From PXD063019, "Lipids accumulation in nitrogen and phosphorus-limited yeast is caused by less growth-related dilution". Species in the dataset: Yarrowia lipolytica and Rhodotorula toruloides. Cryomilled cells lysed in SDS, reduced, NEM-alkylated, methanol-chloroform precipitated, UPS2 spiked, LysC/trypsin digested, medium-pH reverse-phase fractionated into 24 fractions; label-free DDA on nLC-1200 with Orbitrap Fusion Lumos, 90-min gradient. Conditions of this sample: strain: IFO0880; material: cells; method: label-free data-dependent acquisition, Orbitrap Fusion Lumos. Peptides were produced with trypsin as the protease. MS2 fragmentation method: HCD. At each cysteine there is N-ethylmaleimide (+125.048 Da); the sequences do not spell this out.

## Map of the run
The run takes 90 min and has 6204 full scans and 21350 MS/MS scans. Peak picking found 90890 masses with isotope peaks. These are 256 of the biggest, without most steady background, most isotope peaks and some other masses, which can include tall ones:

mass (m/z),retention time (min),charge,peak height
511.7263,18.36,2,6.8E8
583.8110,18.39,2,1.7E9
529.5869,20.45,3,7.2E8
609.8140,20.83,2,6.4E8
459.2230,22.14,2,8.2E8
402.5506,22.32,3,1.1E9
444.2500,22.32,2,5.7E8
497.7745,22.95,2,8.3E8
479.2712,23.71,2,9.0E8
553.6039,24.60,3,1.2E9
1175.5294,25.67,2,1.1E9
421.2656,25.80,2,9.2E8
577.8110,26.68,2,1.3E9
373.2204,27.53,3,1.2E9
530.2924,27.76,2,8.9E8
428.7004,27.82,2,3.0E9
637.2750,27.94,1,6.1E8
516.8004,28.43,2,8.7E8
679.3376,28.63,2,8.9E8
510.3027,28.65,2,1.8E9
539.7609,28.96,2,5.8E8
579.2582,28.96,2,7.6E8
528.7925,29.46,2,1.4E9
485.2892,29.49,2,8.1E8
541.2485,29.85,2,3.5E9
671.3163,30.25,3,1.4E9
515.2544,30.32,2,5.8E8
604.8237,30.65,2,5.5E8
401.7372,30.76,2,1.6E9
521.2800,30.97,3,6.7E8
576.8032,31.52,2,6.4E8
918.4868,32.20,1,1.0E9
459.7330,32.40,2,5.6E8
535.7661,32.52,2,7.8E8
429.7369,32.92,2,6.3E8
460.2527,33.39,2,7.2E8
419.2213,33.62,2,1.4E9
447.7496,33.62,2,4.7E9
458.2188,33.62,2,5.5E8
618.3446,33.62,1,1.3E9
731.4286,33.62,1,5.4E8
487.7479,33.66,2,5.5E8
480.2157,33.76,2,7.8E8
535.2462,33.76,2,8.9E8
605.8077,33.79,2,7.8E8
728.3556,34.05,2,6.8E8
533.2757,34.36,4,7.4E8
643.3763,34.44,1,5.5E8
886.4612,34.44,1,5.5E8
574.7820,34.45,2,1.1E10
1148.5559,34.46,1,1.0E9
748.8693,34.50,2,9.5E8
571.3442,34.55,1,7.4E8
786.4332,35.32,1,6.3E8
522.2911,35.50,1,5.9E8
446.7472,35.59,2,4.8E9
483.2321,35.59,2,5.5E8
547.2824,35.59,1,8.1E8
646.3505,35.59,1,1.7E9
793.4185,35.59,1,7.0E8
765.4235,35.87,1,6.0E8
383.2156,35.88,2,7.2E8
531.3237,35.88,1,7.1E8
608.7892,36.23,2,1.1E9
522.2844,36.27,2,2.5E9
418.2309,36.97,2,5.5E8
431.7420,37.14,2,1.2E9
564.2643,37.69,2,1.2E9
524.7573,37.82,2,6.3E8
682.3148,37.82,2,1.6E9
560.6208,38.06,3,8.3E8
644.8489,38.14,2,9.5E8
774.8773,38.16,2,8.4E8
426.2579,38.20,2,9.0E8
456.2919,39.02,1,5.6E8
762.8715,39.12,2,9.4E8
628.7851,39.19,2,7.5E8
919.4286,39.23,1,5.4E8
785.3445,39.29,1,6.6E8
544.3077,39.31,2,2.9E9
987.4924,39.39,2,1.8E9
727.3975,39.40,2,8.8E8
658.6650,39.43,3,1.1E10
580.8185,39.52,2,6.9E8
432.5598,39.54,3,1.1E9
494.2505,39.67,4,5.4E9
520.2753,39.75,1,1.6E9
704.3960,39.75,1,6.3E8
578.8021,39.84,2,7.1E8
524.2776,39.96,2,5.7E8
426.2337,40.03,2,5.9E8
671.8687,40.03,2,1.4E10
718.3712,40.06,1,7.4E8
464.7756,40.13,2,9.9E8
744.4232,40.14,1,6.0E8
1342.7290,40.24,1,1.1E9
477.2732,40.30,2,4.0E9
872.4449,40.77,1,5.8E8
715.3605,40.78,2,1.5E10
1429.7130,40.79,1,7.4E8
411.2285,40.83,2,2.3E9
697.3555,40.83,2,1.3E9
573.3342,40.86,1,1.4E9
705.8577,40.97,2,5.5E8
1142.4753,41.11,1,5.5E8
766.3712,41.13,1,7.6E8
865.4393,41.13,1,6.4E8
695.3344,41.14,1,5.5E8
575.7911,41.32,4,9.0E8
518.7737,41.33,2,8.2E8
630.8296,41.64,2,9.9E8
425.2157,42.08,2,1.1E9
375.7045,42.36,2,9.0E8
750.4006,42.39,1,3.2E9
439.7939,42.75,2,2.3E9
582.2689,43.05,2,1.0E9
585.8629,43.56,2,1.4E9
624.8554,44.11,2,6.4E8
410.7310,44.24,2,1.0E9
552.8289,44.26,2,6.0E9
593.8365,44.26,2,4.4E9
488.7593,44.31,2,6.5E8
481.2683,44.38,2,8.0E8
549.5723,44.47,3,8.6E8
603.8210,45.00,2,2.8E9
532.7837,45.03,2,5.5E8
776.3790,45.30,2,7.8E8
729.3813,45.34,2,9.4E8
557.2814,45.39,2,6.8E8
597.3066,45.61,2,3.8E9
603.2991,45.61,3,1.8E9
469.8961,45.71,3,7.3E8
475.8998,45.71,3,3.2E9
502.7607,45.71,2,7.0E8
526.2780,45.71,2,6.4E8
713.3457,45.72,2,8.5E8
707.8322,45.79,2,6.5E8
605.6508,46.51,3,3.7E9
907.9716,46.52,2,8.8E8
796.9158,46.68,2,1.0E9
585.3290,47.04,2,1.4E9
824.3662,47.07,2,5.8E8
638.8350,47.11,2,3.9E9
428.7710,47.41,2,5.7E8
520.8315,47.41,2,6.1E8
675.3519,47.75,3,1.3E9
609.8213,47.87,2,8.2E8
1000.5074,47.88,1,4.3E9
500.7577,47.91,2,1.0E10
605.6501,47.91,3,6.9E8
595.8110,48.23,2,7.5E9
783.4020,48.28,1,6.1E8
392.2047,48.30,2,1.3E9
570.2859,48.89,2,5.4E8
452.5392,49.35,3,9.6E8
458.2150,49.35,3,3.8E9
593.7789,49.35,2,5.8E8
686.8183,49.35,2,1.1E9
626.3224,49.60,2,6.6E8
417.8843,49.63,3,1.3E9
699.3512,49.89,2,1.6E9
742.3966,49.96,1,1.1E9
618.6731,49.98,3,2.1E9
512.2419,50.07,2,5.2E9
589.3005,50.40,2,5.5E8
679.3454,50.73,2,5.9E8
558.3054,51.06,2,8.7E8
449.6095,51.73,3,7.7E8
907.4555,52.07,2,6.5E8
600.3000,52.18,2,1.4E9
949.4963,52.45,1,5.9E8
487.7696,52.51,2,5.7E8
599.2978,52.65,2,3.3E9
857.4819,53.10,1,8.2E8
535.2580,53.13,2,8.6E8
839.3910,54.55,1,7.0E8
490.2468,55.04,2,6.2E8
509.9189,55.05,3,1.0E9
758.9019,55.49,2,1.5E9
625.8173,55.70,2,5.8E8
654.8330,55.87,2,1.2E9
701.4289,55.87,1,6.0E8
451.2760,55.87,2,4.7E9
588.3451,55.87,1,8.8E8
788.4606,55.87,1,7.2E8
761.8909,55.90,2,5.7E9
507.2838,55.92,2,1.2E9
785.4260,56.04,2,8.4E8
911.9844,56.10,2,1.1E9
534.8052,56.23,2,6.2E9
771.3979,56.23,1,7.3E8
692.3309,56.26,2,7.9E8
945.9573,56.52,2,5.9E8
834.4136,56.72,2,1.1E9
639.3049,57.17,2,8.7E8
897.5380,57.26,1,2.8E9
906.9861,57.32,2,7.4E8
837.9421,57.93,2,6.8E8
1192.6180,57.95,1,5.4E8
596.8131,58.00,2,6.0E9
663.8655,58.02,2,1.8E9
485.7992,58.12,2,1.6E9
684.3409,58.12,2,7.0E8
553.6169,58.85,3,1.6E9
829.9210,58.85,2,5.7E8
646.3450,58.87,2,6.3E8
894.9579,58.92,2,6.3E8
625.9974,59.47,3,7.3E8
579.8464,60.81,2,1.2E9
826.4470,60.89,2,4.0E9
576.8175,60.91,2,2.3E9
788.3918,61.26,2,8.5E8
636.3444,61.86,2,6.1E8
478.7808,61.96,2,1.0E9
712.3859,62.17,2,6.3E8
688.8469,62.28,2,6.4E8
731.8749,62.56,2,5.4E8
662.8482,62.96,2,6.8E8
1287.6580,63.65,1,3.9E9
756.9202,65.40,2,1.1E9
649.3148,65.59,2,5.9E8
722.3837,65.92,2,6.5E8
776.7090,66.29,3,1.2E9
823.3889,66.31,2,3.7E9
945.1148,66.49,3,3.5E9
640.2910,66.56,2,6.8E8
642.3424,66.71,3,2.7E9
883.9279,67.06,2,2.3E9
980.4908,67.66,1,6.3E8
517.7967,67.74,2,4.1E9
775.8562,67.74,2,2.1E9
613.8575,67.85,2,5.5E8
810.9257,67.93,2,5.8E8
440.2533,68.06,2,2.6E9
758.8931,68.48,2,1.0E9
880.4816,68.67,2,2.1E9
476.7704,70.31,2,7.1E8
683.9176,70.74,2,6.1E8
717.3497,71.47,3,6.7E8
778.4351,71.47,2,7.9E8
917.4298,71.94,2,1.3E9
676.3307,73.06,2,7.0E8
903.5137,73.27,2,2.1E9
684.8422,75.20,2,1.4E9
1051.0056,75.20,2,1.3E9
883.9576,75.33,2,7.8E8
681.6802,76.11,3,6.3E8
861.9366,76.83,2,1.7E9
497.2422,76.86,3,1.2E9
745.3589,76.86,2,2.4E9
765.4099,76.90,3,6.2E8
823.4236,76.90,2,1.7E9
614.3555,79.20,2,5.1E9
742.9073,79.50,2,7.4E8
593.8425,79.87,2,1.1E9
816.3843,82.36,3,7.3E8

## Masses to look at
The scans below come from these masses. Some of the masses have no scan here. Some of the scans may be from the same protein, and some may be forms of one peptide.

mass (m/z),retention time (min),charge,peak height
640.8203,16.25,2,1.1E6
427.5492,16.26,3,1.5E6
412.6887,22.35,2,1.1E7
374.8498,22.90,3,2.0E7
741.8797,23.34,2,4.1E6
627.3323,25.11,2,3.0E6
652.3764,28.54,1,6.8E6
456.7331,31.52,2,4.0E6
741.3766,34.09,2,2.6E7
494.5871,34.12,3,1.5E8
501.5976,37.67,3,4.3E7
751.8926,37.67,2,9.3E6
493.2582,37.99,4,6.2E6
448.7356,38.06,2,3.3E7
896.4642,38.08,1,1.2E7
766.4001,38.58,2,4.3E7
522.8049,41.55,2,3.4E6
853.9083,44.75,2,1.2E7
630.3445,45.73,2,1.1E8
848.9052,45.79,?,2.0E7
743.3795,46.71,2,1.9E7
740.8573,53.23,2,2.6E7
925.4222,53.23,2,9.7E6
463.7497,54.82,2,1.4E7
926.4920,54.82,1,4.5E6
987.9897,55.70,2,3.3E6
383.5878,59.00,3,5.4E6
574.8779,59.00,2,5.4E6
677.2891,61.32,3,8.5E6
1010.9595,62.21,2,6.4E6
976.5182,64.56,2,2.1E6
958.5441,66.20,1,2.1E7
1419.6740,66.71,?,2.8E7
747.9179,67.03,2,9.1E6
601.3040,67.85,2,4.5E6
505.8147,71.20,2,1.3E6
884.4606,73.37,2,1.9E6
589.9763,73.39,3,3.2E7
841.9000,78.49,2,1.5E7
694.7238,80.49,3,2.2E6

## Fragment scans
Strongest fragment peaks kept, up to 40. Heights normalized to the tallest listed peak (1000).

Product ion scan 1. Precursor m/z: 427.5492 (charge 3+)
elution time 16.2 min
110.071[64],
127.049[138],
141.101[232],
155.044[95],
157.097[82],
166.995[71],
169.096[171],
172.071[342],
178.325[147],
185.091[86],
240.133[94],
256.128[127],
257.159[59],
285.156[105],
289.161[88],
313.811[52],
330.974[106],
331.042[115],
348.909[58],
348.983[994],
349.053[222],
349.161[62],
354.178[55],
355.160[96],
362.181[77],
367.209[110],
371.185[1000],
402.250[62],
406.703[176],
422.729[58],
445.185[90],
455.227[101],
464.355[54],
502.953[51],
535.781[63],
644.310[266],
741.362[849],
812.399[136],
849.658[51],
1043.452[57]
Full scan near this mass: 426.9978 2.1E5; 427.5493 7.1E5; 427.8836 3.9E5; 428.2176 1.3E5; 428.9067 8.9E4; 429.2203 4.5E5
Plausible peptides:
- GNLSPAPGSTHSR, probability 0.99
From: RHTO0S03e08526g1_1 (RHTO0S_03e08526g, A0A061ALC0)
Assignments:
110.071 H immonium
141.101 int. PA-CO
155.044 b2-NH3
157.097 int. SP-CO
169.096 int. PA
172.071 b2
185.091 int. SP
256.128 int. SPA
257.159 a3
285.156 b3
354.178 b4-H2O
355.160 b4-NH3
362.181 y7-H2O++
371.185 y7++
406.703 y8++
455.227 y9++
644.310 y6
741.362 y7
812.399 y8

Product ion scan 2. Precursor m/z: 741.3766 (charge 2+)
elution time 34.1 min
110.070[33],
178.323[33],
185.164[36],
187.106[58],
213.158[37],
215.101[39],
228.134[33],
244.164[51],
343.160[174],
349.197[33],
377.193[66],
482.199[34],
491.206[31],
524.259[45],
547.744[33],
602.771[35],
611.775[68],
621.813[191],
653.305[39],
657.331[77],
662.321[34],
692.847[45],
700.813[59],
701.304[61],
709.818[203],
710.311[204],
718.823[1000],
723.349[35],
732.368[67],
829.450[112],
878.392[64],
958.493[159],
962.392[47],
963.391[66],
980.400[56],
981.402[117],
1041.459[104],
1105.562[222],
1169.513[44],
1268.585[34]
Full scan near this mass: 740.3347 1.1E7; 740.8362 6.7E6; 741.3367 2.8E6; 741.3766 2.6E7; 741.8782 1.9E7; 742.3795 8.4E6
Plausible peptides:
- PAAHFEGGQTPLTR, probability 0.99
From: RHTO0S03e08526g1_1 (RHTO0S_03e08526g, A0A061ALC0)
Assignments:
110.070 H immonium
349.197 a4
377.193 b4
524.259 b5
621.813 y11++
653.305 b6
657.331 y12++
692.847 y13++
732.368 prec-H2O++
829.450 y8
958.493 y9
1105.562 y10

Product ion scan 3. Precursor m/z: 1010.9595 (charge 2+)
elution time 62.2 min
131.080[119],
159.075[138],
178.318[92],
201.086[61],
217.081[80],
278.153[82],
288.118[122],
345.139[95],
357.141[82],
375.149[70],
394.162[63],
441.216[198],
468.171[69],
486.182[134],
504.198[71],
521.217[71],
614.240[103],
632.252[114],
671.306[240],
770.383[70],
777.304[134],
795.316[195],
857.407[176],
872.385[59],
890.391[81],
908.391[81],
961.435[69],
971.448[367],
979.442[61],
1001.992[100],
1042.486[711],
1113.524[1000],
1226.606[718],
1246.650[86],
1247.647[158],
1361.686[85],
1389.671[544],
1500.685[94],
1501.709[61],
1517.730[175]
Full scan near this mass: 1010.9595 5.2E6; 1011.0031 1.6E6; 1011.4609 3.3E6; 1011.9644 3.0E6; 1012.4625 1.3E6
Plausible peptides:
- SAESEQYLAANSVTEYMK, probability 0.99
From: Cullin-1 (AAT19DRAFT_10797, A0A2S9ZY05)
Assignments:
131.080 a2
159.075 b2
201.086 int. AE
217.081 int. ES
278.153 y2
288.118 b3
345.139 int. SEQ
357.141 b4-H2O
375.149 b4
394.162 int. TEY
441.216 y3
486.182 b5-H2O
504.198 b5
614.240 b6-H2O
632.252 b6
671.306 y5
777.304 b7-H2O
795.316 b7
857.407 y7
890.391 b8-H2O
908.391 b8
971.448 y8
979.442 b9
1042.486 y9
1113.524 y10
1226.606 y11
1389.671 y12
1517.730 y13

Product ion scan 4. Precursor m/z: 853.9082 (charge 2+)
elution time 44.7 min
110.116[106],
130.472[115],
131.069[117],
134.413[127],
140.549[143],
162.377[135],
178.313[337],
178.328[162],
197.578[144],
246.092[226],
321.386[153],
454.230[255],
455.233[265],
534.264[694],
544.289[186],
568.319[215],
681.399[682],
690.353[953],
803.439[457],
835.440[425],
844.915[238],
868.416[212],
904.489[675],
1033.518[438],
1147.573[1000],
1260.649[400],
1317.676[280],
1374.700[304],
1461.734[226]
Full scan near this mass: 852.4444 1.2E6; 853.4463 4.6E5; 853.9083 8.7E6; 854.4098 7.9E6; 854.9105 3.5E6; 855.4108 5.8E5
Plausible peptides:
- MNSGGINETLGVSGSAGR, probability 0.99
From: Cullin-1 (AAT19DRAFT_10797, A0A2S9ZY05)
Assignments:
246.092 b2
534.264 y6
690.353 y8
803.439 y9
844.915 prec-H2O++
904.489 y10
1033.518 y11
1147.573 y12
1260.649 y13
1317.676 y14
1374.700 y15
1461.734 y16

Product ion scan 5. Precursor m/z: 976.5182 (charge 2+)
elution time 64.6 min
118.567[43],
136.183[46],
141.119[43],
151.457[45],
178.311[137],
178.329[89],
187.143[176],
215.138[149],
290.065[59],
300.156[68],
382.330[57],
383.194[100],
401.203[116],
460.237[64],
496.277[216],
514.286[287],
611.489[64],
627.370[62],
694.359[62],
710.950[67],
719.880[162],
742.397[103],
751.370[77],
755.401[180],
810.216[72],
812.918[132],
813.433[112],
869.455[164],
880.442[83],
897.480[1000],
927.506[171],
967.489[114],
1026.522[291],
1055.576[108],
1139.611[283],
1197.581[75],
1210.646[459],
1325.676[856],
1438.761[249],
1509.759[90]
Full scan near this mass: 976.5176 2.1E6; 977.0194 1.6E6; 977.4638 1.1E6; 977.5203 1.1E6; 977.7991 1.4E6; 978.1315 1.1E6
Plausible peptides: no reliable match

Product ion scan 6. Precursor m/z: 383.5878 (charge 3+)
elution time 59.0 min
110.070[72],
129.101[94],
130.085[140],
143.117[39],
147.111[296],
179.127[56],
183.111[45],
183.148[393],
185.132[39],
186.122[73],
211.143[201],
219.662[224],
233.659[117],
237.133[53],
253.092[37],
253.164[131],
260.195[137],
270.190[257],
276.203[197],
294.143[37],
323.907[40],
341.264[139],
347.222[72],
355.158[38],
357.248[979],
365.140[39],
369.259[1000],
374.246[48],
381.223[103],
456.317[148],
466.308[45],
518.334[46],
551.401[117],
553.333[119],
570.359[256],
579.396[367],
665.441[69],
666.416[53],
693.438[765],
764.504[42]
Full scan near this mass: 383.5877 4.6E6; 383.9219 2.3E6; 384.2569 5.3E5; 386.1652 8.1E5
Plausible peptides:
- IRVPLNVPIK, probability 0.99
From: Cullin-1 (AAT19DRAFT_10797, A0A2S9ZY05)
Assignments:
129.101 y1-H2O
130.085 y1-NH3
147.111 y1
179.127 y3++
183.148 int. PL-CO
185.132 b3++
211.143 int. PL
233.659 b4++
253.164 b2-NH3
260.195 y2
270.190 b2
341.264 a3
347.222 b6++
357.248 y3
369.259 b3
456.317 y4
466.308 b4
518.334 y9++
551.401 a5
553.333 y5-NH3
570.359 y5
579.396 b5
665.441 a6
666.416 y6-NH3
693.438 b6

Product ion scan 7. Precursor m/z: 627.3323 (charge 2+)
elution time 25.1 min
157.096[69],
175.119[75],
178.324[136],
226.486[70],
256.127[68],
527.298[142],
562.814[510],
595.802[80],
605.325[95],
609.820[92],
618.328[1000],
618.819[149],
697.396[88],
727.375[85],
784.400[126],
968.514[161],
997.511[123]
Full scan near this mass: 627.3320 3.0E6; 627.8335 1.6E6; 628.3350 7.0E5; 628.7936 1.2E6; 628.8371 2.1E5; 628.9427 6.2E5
Plausible peptides:
- EREAAGLGPPTR, probability 0.95
From: RHTO0S23e00826g1_1 (RHTO0S_23e00826g, A0A061BGK8)
Assignments:
175.119 y1
527.298 y5
562.814 y11++
618.328 prec-H2O++
618.819 prec-NH3++
697.396 y7
727.375 b7
784.400 b8
968.514 y10

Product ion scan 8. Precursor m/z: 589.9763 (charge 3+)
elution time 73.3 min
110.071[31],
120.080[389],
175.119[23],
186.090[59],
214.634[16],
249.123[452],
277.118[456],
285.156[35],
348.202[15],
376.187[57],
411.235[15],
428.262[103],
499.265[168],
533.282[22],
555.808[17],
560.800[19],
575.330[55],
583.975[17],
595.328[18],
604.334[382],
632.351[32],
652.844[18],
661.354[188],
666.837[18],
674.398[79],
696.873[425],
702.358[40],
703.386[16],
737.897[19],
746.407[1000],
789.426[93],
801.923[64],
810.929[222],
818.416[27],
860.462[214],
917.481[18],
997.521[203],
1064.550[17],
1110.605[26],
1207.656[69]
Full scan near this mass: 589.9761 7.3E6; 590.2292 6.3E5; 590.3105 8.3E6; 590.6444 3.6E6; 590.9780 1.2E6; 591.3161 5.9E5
Plausible peptides:
- FEVANPLHADVFPGVR, probability 0.99
From: sphinganine-1-phosphate aldolase (RHTO0S_06e00496g, A0A061B0X5)
Assignments:
110.071 H immonium
120.080 F immonium
175.119 y1
214.634 y4++
249.123 a2
277.118 b2
285.156 int. VAN
348.202 int. PLH
376.187 b3
411.235 y4-NH3
428.262 y4
499.265 y9++
555.808 y10++
575.330 y5
583.975 prec-H2O+++
595.328 y11-H2O++
604.334 y11++
652.844 y12-NH3++
661.354 y12++
674.398 y6
696.873 y13++
737.897 y14-NH3++
746.407 y14++
789.426 y7
801.923 y15-H2O++
810.929 y15++
860.462 y8
997.521 y9
1110.605 y10
1207.656 y11

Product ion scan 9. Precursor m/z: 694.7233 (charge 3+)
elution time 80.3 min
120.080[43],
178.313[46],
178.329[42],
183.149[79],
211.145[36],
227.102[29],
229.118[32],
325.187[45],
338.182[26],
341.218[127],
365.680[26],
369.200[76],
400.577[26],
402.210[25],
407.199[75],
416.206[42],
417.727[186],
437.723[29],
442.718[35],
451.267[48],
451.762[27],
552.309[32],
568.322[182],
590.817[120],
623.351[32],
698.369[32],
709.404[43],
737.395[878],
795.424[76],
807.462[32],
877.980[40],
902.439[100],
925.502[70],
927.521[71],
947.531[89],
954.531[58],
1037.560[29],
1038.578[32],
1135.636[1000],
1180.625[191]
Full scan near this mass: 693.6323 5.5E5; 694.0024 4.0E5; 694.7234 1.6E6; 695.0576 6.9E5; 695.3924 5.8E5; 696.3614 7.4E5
Plausible peptides:
- SHLLTANPLPLNLDELPPK, probability 0.99
From: Proteophosphoglycan (AAT19DRAFT_9020, A0A2T0AIY4)
Assignments:
183.149 int. PL-CO
211.145 int. PL
229.118 int. LD
325.187 int. NPL
338.182 b3
341.218 y3
369.200 b7++
417.727 b8++
451.267 b4
552.309 b5
568.322 y10++
623.351 b6
698.369 y6
709.404 a7
737.395 b7
925.502 y8
947.531 b9
1038.578 y9
1135.636 y10

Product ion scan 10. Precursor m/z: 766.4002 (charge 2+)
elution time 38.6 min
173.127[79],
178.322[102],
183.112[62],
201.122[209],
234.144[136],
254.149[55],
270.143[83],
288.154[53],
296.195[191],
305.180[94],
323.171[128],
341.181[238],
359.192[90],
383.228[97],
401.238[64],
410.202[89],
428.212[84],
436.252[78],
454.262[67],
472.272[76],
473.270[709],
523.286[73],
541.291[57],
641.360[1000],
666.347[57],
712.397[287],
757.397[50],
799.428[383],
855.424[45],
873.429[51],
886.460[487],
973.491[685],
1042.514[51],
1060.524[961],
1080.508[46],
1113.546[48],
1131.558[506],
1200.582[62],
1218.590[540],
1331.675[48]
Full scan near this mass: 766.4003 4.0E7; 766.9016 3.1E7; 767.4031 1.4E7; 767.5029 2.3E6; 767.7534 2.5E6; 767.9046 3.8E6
Plausible peptides:
- LSLSASSSSAPAPAASK, probability 0.99
From: Mini-chromosome maintenance complex-binding protein (AAT19DRAFT_15460, A0A2T0A7A3)
Assignments:
173.127 a2
183.112 b2-H2O
201.122 b2
234.144 y2
288.154 y3-NH3
296.195 b3-H2O
305.180 y3
359.192 y4-NH3
383.228 b4-H2O
401.238 b4
454.262 b5-H2O
472.272 b5
473.270 y5
541.291 b6-H2O
641.360 y7
666.347 y15++
712.397 y8
757.397 prec-H2O++
799.428 y9
873.429 b10-H2O
886.460 y10
973.491 y11
1042.514 y12-H2O
1060.524 y12
1113.546 y13-H2O
1131.558 y13
1200.582 y14-H2O
1218.590 y14
1331.675 y15

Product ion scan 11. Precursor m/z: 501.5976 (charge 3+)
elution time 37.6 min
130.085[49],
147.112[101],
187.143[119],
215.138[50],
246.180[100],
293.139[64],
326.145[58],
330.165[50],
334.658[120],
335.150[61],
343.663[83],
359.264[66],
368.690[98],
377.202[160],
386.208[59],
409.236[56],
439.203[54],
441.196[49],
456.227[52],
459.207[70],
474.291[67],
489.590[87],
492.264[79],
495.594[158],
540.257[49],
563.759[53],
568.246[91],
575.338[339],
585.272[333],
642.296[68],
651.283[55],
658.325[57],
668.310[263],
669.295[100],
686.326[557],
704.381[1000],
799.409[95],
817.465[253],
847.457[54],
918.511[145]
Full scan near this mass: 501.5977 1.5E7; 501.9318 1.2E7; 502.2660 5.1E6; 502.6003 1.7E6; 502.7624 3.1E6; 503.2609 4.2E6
Plausible peptides:
- QRNGETIETDLVK, probability 0.99
From: Cullin-1 (AAT19DRAFT_10797, A0A2S9ZY05)
Assignments:
130.085 y1-NH3
147.112 y1
187.143 int. TI-CO
215.138 int. TI
246.180 y2
293.139 b5++
330.165 int. TDL
334.658 b6-H2O++
335.150 b6-NH3++
343.663 b6++
359.264 y3
409.236 y7++
439.203 b4-NH3
456.227 b4
459.207 int. IETD
474.291 y4
495.594 prec-H2O+++
563.759 b10-H2O++
568.246 b5-NH3
575.338 y5
585.272 b5
658.325 a6
668.310 b6-H2O
669.295 b6-NH3
686.326 b6
704.381 y6
799.409 b7
817.465 y7
918.511 y8

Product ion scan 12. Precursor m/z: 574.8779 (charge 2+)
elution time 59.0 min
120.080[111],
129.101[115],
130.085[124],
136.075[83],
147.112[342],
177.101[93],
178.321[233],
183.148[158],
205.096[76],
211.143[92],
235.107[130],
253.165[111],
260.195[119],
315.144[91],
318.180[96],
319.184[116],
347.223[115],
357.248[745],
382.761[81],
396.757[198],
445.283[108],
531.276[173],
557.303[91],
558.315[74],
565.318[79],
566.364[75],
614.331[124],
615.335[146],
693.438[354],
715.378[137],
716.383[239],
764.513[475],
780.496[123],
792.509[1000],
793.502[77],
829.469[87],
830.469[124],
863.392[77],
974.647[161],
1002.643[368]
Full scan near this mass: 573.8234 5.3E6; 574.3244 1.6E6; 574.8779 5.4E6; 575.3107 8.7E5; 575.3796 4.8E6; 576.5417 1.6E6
The same neutral mass as scan 6, at another charge and at about the same time. Shared peaks include that scan's b6, b6++, y1, y2 and y3.
Plausible peptides:
- IRVPLNVPIK, probability 0.98
From: Cullin-1 (AAT19DRAFT_10797, A0A2S9ZY05)
Assignments:
129.101 y1-H2O
130.085 y1-NH3
147.112 y1
183.148 int. PL-CO
211.143 int. PL
253.165 b2-NH3
260.195 y2
347.223 b6++
357.248 y3
396.757 b7++
445.283 b8++
566.364 prec-NH3++
693.438 b6
764.513 a7
780.496 y7
792.509 b7
974.647 a9
1002.643 b9

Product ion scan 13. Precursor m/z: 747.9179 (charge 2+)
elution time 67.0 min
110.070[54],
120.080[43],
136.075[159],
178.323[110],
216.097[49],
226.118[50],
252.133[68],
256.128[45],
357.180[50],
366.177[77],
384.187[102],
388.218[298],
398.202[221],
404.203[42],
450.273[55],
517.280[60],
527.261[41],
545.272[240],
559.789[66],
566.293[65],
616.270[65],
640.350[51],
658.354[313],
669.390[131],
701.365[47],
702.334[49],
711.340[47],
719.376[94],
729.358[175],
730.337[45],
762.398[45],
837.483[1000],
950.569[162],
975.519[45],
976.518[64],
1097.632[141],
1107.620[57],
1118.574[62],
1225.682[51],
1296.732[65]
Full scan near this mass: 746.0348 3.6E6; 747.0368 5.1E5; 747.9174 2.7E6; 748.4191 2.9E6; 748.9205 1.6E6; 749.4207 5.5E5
Plausible peptides: unassigned

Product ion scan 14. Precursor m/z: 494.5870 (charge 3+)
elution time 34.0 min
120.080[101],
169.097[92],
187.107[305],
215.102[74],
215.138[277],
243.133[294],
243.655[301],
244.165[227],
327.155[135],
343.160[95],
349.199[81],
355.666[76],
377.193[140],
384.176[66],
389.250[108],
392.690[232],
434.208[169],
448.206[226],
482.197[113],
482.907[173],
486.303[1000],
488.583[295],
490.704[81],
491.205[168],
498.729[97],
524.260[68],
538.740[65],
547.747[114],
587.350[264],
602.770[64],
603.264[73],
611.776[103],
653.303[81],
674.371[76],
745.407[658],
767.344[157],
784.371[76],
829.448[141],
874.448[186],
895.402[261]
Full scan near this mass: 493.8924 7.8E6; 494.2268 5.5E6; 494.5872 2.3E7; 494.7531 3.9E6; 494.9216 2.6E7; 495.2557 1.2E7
The same neutral mass as scan 2, at another charge and at about the same time. Shared peaks include that scan's b4, b5, b6 and y8.
Plausible peptides:
- PAAHFEGGQTPLTR, probability 0.99
From: RHTO0S03e08526g1_1 (RHTO0S_03e08526g, A0A061ALC0)
Assignments:
120.080 F immonium
169.097 b2
215.138 int. LT
243.655 y4++
327.155 b6++
349.199 y6-H2O++
355.666 b7++
377.193 b4
384.176 b8++
389.250 y3
448.206 b9++
486.303 y4
488.583 prec-H2O+++
498.729 b10++
524.260 b5
538.740 b11-NH3++
587.350 y5
653.303 b6
767.344 b8
829.448 y8
895.402 b9

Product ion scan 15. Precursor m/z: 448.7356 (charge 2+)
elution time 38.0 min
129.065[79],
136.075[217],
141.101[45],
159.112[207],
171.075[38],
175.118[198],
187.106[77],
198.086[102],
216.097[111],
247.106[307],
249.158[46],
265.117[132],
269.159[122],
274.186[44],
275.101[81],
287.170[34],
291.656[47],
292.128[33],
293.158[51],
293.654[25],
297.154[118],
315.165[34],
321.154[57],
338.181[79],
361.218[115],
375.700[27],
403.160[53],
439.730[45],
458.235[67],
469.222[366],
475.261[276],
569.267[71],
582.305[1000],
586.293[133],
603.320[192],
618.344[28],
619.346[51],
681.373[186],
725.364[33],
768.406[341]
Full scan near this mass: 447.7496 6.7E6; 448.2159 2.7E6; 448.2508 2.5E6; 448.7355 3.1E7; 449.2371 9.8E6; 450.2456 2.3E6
Plausible peptides:
- GASVIMYR, probability 0.99
From: sphinganine-1-phosphate aldolase (RHTO0S_06e00496g, A0A061B0X5)
Assignments:
129.065 b2
136.075 Y immonium
159.112 int. SV-CO
175.118 y1
187.106 int. SV
198.086 b3-H2O
216.097 b3
287.170 a4
291.656 y4++
297.154 b4-H2O
315.165 b4
321.154 y2-NH3
338.181 y2
375.700 y6-H2O++
439.730 prec-H2O++
469.222 y3
582.305 y4
681.373 y5
768.406 y6

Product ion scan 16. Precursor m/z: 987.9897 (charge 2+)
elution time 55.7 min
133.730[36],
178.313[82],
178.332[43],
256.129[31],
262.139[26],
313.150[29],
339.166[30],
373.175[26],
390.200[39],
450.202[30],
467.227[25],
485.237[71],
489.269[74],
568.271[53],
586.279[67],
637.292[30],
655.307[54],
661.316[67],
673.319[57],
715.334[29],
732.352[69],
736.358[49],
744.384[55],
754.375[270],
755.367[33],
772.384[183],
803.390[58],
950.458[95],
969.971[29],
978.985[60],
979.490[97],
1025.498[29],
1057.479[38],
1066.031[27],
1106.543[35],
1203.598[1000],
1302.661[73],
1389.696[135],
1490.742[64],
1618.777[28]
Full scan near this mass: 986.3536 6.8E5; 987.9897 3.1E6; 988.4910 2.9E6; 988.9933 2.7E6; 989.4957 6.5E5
Plausible peptides:
- PGTTQTSVPGVFAAGDVQDK, probability 0.99
From: Thioredoxin reductase (AAT19DRAFT_9688, A0A2T0A2V4)
Assignments:
256.129 b3
262.139 y2
339.166 b4-H2O
373.175 y3-NH3
390.200 y3
467.227 b5-H2O
485.237 b5
489.269 y4
568.271 b6-H2O
586.279 b6
655.307 b7-H2O
661.316 y6
673.319 b7
715.334 y7-NH3
732.352 y7
744.384 a8
754.375 b8-H2O
755.367 b8-NH3
772.384 b8
803.390 y8
950.458 y9
978.985 prec-H2O++
979.490 prec-NH3++
1106.543 y11
1203.598 y12
1302.661 y13
1389.696 y14
1490.742 y15

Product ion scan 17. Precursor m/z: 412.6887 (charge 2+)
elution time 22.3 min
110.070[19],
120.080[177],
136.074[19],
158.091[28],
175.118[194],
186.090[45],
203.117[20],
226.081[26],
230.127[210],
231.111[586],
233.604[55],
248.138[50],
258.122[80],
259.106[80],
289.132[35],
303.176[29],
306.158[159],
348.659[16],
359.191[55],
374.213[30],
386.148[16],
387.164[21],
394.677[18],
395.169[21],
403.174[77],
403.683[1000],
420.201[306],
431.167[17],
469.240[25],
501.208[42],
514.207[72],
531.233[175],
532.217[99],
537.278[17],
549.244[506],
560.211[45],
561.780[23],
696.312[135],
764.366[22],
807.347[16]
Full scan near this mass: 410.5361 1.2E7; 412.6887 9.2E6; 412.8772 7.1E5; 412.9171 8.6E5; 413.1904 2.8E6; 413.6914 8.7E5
Plausible peptides:
- QFEGMGR, probability 0.65
- QFEGGMR, probability 0.15
- something unlisted, probability 0.20
These differ by one swap of neighbours.
From: Ribosomal lysine N-methyltransferase 4 (AAT19DRAFT_12910, A0A2T0AD04), if the peptide is right
Assignments for the leading candidate:
120.080 F immonium
158.091 y1-NH3
175.118 y1
248.138 a2
258.122 b2-H2O
259.106 b2-NH3
348.659 y6++
387.164 b3-H2O
403.174 y4-NH3
403.683 prec-H2O++
420.201 y4
531.233 y5-H2O
532.217 y5-NH3
549.244 y5
696.312 y6

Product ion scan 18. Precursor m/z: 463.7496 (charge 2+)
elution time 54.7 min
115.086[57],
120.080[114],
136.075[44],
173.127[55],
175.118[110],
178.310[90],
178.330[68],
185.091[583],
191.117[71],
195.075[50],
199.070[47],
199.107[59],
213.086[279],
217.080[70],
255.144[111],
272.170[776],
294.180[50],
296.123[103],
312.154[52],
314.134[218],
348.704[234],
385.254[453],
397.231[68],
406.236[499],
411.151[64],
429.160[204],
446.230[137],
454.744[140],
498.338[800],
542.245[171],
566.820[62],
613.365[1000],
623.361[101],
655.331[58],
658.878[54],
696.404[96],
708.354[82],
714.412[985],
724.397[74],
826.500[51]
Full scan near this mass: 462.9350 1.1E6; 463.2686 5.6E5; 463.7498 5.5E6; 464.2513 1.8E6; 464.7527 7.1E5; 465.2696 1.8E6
Plausible peptides:
- DPTDLIPR, probability 0.99
From: Ribosome biogenesis protein ERB1 (ERB1, A0A511KB76)
Assignments:
175.118 y1
185.091 a2
195.075 b2-H2O
199.070 int. TD-H2O
199.107 int. PT
213.086 b2
217.080 int. TD
255.144 y2-NH3
272.170 y2
296.123 b3-H2O
314.134 b3
348.704 y6-H2O++
385.254 y3
397.231 y7-H2O++
406.236 y7++
411.151 b4-H2O
429.160 b4
454.744 prec-H2O++
498.338 y4
542.245 b5
613.365 y5
655.331 b6
696.404 y6-H2O
714.412 y6

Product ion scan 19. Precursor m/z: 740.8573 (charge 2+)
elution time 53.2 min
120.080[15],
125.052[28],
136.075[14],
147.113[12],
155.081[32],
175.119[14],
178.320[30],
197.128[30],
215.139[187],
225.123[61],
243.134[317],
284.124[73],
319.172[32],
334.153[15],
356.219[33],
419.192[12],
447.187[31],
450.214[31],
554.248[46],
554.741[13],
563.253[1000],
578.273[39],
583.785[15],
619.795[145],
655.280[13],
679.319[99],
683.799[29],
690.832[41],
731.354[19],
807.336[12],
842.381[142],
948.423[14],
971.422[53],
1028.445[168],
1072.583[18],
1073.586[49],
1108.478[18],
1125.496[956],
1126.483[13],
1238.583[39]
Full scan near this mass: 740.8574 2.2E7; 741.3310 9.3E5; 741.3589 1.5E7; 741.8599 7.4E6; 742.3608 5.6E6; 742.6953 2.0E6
Plausible peptides:
- ELLPGEYTQMSGR, probability 0.99
From: RHTO0S23e00826g1_1 (RHTO0S_23e00826g, A0A061BGK8)
Assignments:
136.075 Y immonium
155.081 int. PG
175.119 y1
215.139 a2
225.123 b2-H2O
243.134 b2
284.124 int. PGE
319.172 y3
356.219 b3
447.187 int. PGEY
450.214 y4
554.248 y10-H2O++
554.741 y10-NH3++
563.253 y10++
578.273 y5
619.795 y11++
679.319 y6
842.381 y7
971.422 y8
1028.445 y9
1108.478 y10-NH3
1125.496 y10
1238.583 y11

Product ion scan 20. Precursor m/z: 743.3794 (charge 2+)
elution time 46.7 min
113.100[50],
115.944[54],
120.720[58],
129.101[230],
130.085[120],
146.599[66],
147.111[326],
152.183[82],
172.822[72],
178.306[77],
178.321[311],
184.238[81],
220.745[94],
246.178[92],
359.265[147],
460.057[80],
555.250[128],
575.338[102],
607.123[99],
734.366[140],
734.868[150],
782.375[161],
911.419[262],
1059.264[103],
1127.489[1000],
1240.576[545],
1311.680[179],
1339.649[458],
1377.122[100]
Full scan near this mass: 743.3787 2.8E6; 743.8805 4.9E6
Compared with scan 11, this peptide measures about 17.03 Da lighter. Recurring here: scan 11's y1, y2, y3 and y5. Shifted by that mass: that scan's b7 to 782.375.
Plausible peptides:
- [-17.0265]-QRNGETIETDLVK, probability 0.90
From: Cullin-1 (AAT19DRAFT_10797, A0A2S9ZY05)
Assignments:
129.101 y1-H2O
130.085 y1-NH3
147.111 y1
246.178 y2
359.265 y3
555.250 b10-H2O++
575.338 y5
734.366 prec-H2O++
734.868 prec-NH3++
782.375 b7
911.419 b8
1127.489 b10
1240.576 b11
1339.649 b12

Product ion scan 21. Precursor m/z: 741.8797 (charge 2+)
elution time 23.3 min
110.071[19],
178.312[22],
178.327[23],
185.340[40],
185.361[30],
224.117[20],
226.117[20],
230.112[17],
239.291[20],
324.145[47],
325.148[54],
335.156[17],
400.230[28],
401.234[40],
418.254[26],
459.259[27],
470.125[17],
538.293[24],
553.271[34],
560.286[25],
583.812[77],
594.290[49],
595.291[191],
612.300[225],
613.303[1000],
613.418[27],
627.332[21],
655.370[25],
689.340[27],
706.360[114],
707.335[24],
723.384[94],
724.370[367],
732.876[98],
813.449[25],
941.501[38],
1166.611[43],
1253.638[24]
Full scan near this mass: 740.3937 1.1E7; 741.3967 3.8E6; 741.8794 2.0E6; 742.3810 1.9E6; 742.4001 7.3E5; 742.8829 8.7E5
Plausible peptides:
- QTSPQQASPVAGPSK, probability 0.90
From: BY PROTMAP: gi|342321017|gb|EGU12955.1| Proteophosphoglycan ppg4 [Rhodotorula glutinis ATCC 204091] (FGENESH: predicted gene_5.505, A0A0K3CBH1)
Assignments:
230.112 b2
459.259 y5
583.812 y12++
627.332 y13++
655.370 y7
732.876 prec-H2O++
813.449 y9
941.501 y10
1166.611 y12
1253.638 y13

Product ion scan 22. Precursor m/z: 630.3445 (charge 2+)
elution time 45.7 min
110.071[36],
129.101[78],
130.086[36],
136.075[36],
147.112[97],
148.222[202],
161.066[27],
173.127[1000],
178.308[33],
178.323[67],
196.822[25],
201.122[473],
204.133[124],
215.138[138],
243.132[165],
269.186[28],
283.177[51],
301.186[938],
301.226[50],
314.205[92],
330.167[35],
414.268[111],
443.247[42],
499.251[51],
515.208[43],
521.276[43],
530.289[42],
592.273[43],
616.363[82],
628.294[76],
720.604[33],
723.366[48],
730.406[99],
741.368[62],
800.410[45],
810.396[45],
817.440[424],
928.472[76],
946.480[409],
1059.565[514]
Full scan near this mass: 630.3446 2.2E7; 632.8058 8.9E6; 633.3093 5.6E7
Plausible peptides:
- SILESNTTLPGK, probability 0.99
From: Putative NIT2-nitrilase (AAT19DRAFT_12410, A0A2T0AG57)
Assignments:
129.101 y1-H2O
130.086 y1-NH3
147.112 y1
173.127 a2
201.122 b2
204.133 y2
215.138 int. TL
243.132 int. LE
283.177 y3-H2O
301.186 y3
314.205 b3
330.167 int. LES
414.268 y4
443.247 b4
521.276 y10-H2O++
616.363 y6
730.406 y7
800.410 y8-NH3
817.440 y8
928.472 y9-H2O
946.480 y9
1059.565 y10

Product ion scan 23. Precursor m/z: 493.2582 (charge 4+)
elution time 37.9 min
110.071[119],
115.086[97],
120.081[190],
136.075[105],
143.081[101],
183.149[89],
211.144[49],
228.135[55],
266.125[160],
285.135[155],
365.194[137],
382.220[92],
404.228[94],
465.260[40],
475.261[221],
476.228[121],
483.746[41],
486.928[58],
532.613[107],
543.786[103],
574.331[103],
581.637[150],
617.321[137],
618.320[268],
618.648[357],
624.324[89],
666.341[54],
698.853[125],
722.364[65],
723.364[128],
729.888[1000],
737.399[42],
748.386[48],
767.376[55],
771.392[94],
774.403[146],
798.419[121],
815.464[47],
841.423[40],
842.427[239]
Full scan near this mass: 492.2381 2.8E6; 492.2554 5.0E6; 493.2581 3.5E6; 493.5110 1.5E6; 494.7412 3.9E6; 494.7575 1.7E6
Plausible peptides:
- VQFHPSRPHFYVATQR, probability 0.99
From: Ribosome biogenesis protein ERB1 (ERB1, A0A511KB76)
Assignments:
110.071 H immonium
120.081 F immonium
136.075 Y immonium
228.135 b2
285.135 int. FH
404.228 y3
475.261 y4
486.928 y12+++
532.613 y13+++
543.786 b9++
574.331 y5
581.637 y14+++
617.321 b10++
624.324 y15+++
698.853 b11++
729.888 y12++
737.399 y6
748.386 b12++
798.419 y13++

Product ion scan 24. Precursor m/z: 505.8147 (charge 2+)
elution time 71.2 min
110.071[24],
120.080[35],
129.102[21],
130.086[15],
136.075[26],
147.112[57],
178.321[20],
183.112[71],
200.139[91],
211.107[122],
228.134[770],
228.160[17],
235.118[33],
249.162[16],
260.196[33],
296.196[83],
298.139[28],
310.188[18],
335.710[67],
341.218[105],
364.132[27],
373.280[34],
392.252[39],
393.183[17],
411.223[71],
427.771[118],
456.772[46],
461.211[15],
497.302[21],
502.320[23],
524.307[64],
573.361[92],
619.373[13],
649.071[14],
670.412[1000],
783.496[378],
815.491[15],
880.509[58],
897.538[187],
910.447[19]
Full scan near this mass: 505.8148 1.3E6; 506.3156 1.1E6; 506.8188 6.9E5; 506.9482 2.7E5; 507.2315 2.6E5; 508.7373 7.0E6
Plausible peptides:
- LNLPAELLK, probability 0.99
From: Cullin-1 (AAT19DRAFT_10797, A0A2S9ZY05)
Assignments:
129.102 y1-H2O
130.086 y1-NH3
147.112 y1
200.139 a2
211.107 b2-NH3
228.134 b2
260.196 y2
298.139 int. PAE
335.710 y6++
341.218 b3
373.280 y3
392.252 y7++
411.223 int. LPAE
497.302 prec-NH3++
502.320 y4
524.307 int. PAELL
573.361 y5
670.412 y6
783.496 y7
880.509 y8-NH3
897.538 y8

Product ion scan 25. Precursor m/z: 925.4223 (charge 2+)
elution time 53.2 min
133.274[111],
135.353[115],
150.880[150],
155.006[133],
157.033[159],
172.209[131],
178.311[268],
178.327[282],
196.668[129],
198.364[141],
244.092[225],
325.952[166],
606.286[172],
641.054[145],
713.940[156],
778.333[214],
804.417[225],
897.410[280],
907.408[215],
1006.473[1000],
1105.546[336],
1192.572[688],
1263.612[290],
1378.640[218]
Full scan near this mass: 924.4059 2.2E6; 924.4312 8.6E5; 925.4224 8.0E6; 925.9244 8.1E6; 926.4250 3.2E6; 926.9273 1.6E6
Plausible peptides:
- ENLDDASVSDLQSSVDR, probability 0.90
From: Mini-chromosome maintenance complex-binding protein (AAT19DRAFT_15460, A0A2T0A7A3)
Assignments:
244.092 b2
804.417 y7
1006.473 y9
1105.546 y10
1192.572 y11
1263.612 y12
1378.640 y13

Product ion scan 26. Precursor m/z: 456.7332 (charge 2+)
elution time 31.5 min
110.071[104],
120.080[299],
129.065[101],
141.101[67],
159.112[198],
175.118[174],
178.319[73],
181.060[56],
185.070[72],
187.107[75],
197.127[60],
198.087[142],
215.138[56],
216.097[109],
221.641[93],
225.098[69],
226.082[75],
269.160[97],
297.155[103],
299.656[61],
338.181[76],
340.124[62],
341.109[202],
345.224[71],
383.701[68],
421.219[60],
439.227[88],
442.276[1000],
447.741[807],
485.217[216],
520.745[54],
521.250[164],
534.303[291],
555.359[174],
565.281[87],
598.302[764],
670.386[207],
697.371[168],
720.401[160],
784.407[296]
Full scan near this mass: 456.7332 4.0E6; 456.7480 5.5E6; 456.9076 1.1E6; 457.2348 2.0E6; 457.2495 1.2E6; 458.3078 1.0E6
Compared with scan 15, this peptide measures about 16.00 Da heavier. Shared peaks include that scan's b2, b3, y1 and y2. Moved by the same mass, divided by the ion's charge: that scan's y3 to 485.217, y4 to 598.302, y4++ to 299.656, y5 to 697.371, y6 to 784.407.
Plausible peptides:
- GASVIM[+15.9949]YR, probability 0.99
From: sphinganine-1-phosphate aldolase (RHTO0S_06e00496g, A0A061B0X5)
Assignments:
129.065 b2
175.118 y1
198.087 b3-H2O
216.097 b3
297.155 b4-H2O
299.656 y4++
338.181 y2
383.701 y6-H2O++
421.219 y3-CH4SO
485.217 y3
534.303 y4-CH4SO
598.302 y4
697.371 y5
720.401 y6-CH4SO
784.407 y6

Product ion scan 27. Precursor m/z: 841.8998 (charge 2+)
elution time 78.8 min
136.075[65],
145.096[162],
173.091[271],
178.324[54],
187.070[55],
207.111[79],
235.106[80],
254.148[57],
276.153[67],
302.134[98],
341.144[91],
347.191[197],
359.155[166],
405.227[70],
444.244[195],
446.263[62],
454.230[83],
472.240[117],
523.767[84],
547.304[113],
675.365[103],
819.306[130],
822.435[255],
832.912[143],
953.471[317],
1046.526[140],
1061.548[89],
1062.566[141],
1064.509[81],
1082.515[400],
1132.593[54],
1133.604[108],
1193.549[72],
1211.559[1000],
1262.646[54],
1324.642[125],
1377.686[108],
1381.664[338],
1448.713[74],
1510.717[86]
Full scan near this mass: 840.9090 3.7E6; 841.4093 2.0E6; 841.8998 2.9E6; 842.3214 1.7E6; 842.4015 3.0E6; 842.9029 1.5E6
Plausible peptides:
- TAEGIEEMFQTVAEK, probability 0.99
From: RHTO0S19e03224g1_1 (RHTO0S_19e03224g, A0A061BH83)
Assignments:
145.096 a2
173.091 b2
187.070 int. EG
276.153 y2
302.134 b3
341.144 b4-H2O
347.191 y3
359.155 b4
444.244 a5
446.263 y4
454.230 b5-H2O
472.240 b5
547.304 y5
675.365 y6
822.435 y7
953.471 y8
1064.509 y9-H2O
1082.515 y9
1193.549 y10-H2O
1211.559 y10
1324.642 y11
1381.664 y12
1510.717 y13

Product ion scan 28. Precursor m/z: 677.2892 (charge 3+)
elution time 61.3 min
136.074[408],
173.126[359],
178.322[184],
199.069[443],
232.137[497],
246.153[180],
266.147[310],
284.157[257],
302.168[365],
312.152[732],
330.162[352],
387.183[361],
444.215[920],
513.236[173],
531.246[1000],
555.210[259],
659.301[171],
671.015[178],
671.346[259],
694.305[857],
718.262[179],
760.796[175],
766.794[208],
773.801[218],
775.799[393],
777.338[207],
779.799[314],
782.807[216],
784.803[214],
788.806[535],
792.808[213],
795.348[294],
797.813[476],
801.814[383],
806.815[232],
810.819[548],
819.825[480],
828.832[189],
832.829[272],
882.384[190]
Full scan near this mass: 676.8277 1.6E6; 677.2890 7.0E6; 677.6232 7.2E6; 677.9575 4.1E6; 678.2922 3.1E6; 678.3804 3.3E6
Plausible peptides: no confident match

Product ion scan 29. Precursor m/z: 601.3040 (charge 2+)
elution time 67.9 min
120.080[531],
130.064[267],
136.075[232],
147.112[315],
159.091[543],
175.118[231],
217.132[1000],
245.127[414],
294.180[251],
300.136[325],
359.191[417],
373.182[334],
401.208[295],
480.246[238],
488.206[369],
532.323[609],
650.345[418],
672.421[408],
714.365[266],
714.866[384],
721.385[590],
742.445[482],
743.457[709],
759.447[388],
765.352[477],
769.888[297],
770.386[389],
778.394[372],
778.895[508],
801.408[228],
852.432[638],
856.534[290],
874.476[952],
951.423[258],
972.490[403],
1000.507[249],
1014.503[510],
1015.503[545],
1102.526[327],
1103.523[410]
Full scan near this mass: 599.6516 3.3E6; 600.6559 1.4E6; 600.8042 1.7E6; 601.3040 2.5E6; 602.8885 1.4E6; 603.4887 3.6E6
Plausible peptides:
- VCDGAVPIFR, probability 0.99
From: Thioredoxin reductase (AAT19DRAFT_9688, A0A2T0A2V4)
Assignments:
120.080 F immonium
175.118 y1
300.136 a2
532.323 y4
759.447 y7
874.476 y8
1102.526 y9
1103.523 y9 iso1

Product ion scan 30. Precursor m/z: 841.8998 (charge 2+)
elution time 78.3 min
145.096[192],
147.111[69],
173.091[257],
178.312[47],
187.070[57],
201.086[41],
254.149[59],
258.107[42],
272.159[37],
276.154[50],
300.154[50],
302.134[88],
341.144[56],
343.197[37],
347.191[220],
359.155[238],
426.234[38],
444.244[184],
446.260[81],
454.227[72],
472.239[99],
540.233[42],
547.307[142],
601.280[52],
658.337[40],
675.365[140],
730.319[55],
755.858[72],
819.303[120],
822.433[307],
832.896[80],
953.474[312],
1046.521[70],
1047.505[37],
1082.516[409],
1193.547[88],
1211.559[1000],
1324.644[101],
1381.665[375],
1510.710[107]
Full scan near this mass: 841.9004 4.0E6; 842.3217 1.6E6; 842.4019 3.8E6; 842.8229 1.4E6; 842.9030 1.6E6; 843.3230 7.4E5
Same precursor as scan 27 and at about the same time. Shared peaks include that scan's y6, y7, y8, y9, y10, y11, y12 and y13.
Plausible peptides:
- TAEGIEEMFQTVAEK, probability 0.99
From: RHTO0S19e03224g1_1 (RHTO0S_19e03224g, A0A061BH83)
Assignments:
145.096 a2
147.111 y1
173.091 b2
187.070 int. EG
201.086 int. AE
254.149 int. TVA-H2O
258.107 int. AEG
272.159 int. TVA
276.154 y2
300.154 int. EGI
302.134 b3
341.144 b4-H2O
347.191 y3
359.155 b4
444.244 a5
446.260 y4
454.227 b5-H2O
472.239 b5
547.307 y5
601.280 b6
658.337 y6-NH3
675.365 y6
730.319 b7
755.858 y13++
822.433 y7
832.896 prec-H2O++
953.474 y8
1082.516 y9
1193.547 y10-H2O
1211.559 y10
1324.644 y11
1381.665 y12
1510.710 y13

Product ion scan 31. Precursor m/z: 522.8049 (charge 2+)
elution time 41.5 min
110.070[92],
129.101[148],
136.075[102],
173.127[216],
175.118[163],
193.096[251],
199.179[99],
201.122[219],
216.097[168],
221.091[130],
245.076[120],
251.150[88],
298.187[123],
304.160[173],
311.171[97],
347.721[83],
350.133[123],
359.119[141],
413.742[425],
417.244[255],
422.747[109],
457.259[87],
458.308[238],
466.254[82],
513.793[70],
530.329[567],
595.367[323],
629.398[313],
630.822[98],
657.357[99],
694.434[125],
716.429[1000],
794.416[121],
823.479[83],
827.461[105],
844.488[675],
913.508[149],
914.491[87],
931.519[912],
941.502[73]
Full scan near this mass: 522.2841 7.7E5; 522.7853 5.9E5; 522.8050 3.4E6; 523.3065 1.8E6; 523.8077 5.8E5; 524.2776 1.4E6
Plausible peptides:
- ISQSVLIER, probability 0.99
From: 40S ribosomal protein S25 (FGENESH: predicted gene_6.471, A0A0K3CFF0)
Assignments:
173.127 a2
175.118 y1
201.122 b2
216.097 int. SQ
304.160 y2
311.171 b3-H2O
413.742 y7-H2O++
417.244 y3
422.747 y7++
457.259 y8-H2O++
530.329 y4
629.398 y5
716.429 y6
827.461 y7-NH3
844.488 y7
913.508 y8-H2O
914.491 y8-NH3
931.519 y8

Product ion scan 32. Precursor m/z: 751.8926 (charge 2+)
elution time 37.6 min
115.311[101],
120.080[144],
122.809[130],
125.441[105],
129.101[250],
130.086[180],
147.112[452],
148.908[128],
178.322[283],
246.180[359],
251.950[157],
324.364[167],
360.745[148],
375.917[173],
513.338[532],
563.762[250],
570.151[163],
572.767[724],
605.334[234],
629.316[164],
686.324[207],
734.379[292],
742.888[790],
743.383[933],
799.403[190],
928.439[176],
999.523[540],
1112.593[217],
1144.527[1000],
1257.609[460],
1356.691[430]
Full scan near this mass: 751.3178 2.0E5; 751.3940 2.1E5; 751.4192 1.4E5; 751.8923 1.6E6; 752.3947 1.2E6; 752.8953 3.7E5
The same neutral mass as scan 11, in a different charge state and at about the same time. Shared peaks include scan 11's b6, b7, y1 and y2.
Plausible peptides:
- QRNGETIETDLVK, probability 0.99
From: Cullin-1 (AAT19DRAFT_10797, A0A2S9ZY05)
Assignments:
129.101 y1-H2O
130.086 y1-NH3
147.112 y1
246.180 y2
563.762 b10-H2O++
572.767 b10++
629.316 b11++
686.324 b6
742.888 prec-H2O++
743.383 prec-NH3++
799.403 b7
928.439 b8
1144.527 b10
1257.609 b11
1356.691 b12

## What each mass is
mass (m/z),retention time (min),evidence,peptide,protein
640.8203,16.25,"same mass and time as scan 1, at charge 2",GNLSPAPGSTHSR,RHTO0S03e08526g1_1 (A0A061ALC0)
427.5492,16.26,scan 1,GNLSPAPGSTHSR,RHTO0S03e08526g1_1 (A0A061ALC0)
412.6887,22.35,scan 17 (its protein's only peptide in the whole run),QFEGMGR (uncertain),"Ribosomal lysine N-methyltransferase 4 (A0A2T0AD04), if the peptide is right (rests on one peptide)"
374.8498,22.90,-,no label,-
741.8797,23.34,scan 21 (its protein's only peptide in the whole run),QTSPQQASPVAGPSK,BY PROTMAP: gi|342321017|gb|EGU12955.1| Proteophosphoglycan ppg4 [Rhodotorula glutinis ATCC 204091] (A0A0K3CBH1) (rests on one peptide)
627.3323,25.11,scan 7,EREAAGLGPPTR,RHTO0S23e00826g1_1 (A0A061BGK8)
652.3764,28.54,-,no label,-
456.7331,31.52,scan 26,GASVIM[+15.9949]YR,sphinganine-1-phosphate aldolase (A0A061B0X5)
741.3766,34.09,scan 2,PAAHFEGGQTPLTR,RHTO0S03e08526g1_1 (A0A061ALC0)
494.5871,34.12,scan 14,PAAHFEGGQTPLTR,RHTO0S03e08526g1_1 (A0A061ALC0)
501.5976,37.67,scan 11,QRNGETIETDLVK,Cullin-1 (A0A2S9ZY05)
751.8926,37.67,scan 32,QRNGETIETDLVK,Cullin-1 (A0A2S9ZY05)
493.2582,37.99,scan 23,VQFHPSRPHFYVATQR,ERB1
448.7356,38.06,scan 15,GASVIMYR,sphinganine-1-phosphate aldolase (A0A061B0X5)
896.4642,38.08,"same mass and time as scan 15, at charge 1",GASVIMYR,sphinganine-1-phosphate aldolase (A0A061B0X5)
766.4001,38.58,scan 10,LSLSASSSSAPAPAASK,Mini-chromosome maintenance complex-binding protein (A0A2T0A7A3)
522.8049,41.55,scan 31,ISQSVLIER,40S ribosomal protein S25 (A0A0K3CFF0)
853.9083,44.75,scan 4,MNSGGINETLGVSGSAGR,Cullin-1 (A0A2S9ZY05)
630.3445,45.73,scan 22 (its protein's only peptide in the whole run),SILESNTTLPGK,Putative NIT2-nitrilase (A0A2T0AG57) (rests on one peptide)
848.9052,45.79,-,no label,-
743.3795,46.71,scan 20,[-17.0265]-QRNGETIETDLVK,Cullin-1 (A0A2S9ZY05)
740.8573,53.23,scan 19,ELLPGEYTQMSGR,RHTO0S23e00826g1_1 (A0A061BGK8)
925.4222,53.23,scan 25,ENLDDASVSDLQSSVDR,Mini-chromosome maintenance complex-binding protein (A0A2T0A7A3)
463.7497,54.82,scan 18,DPTDLIPR,ERB1
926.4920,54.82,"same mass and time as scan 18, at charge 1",DPTDLIPR,ERB1
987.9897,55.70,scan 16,PGTTQTSVPGVFAAGDVQDK,Thioredoxin reductase (A0A2T0A2V4)
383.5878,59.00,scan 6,IRVPLNVPIK,Cullin-1 (A0A2S9ZY05)
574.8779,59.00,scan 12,IRVPLNVPIK,Cullin-1 (A0A2S9ZY05)
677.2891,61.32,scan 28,no label,-
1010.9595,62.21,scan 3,SAESEQYLAANSVTEYMK,Cullin-1 (A0A2S9ZY05)
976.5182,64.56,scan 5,no label,-
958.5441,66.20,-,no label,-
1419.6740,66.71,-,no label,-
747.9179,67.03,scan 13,no label,-
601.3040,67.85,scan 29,VCDGAVPIFR,Thioredoxin reductase (A0A2T0A2V4)
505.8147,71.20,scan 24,LNLPAELLK,Cullin-1 (A0A2S9ZY05)
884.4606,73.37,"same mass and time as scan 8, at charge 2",FEVANPLHADVFPGVR,sphinganine-1-phosphate aldolase (A0A061B0X5)
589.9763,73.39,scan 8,FEVANPLHADVFPGVR,sphinganine-1-phosphate aldolase (A0A061B0X5)
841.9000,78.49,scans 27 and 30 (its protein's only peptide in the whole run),TAEGIEEMFQTVAEK,RHTO0S19e03224g1_1 (A0A061BH83) (rests on one peptide)
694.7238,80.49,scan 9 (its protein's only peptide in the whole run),SHLLTANPLPLNLDELPPK,Proteophosphoglycan (A0A2T0AIY4) (rests on one peptide)

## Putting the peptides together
- Scans 1, 2 and 14: 2 peptides of RHTO0S03e08526g1_1 (RHTO0S_03e08526g, A0A061ALC0). These scans cover residues 69-81 and 112-125 of its 310 residues.
- Scans 3, 4, 6, 11, 12, 20, 24 and 32: 5 peptides of Cullin-1 (AAT19DRAFT_10797, A0A2S9ZY05). These scans cover residues 56-73, 192-204, 245-262, 573-581 and 713-722 of its 809 residues.
- Scans 7 and 19: 2 peptides of RHTO0S23e00826g1_1 (RHTO0S_23e00826g, A0A061BGK8). These scans cover residues 513-524 and 721-733 of its 1274 residues.
- Scans 8, 15 and 26: 2 peptides of sphinganine-1-phosphate aldolase (RHTO0S_06e00496g, A0A061B0X5). These scans cover residues 157-172 and 359-366 of its 559 residues.
- Scans 10 and 25: 2 peptides of Mini-chromosome maintenance complex-binding protein (AAT19DRAFT_15460, A0A2T0A7A3). These scans cover residues 133-166 of its 594 residues.
- Scans 16 and 29: 2 peptides of Thioredoxin reductase (AAT19DRAFT_9688, A0A2T0A2V4). These scans cover residues 229-238 and 358-377 of its 407 residues.
- Scans 18 and 23: 2 peptides of Ribosome biogenesis protein ERB1 (ERB1, A0A511KB76). These scans cover residues 490-497 and 709-724 of its 871 residues.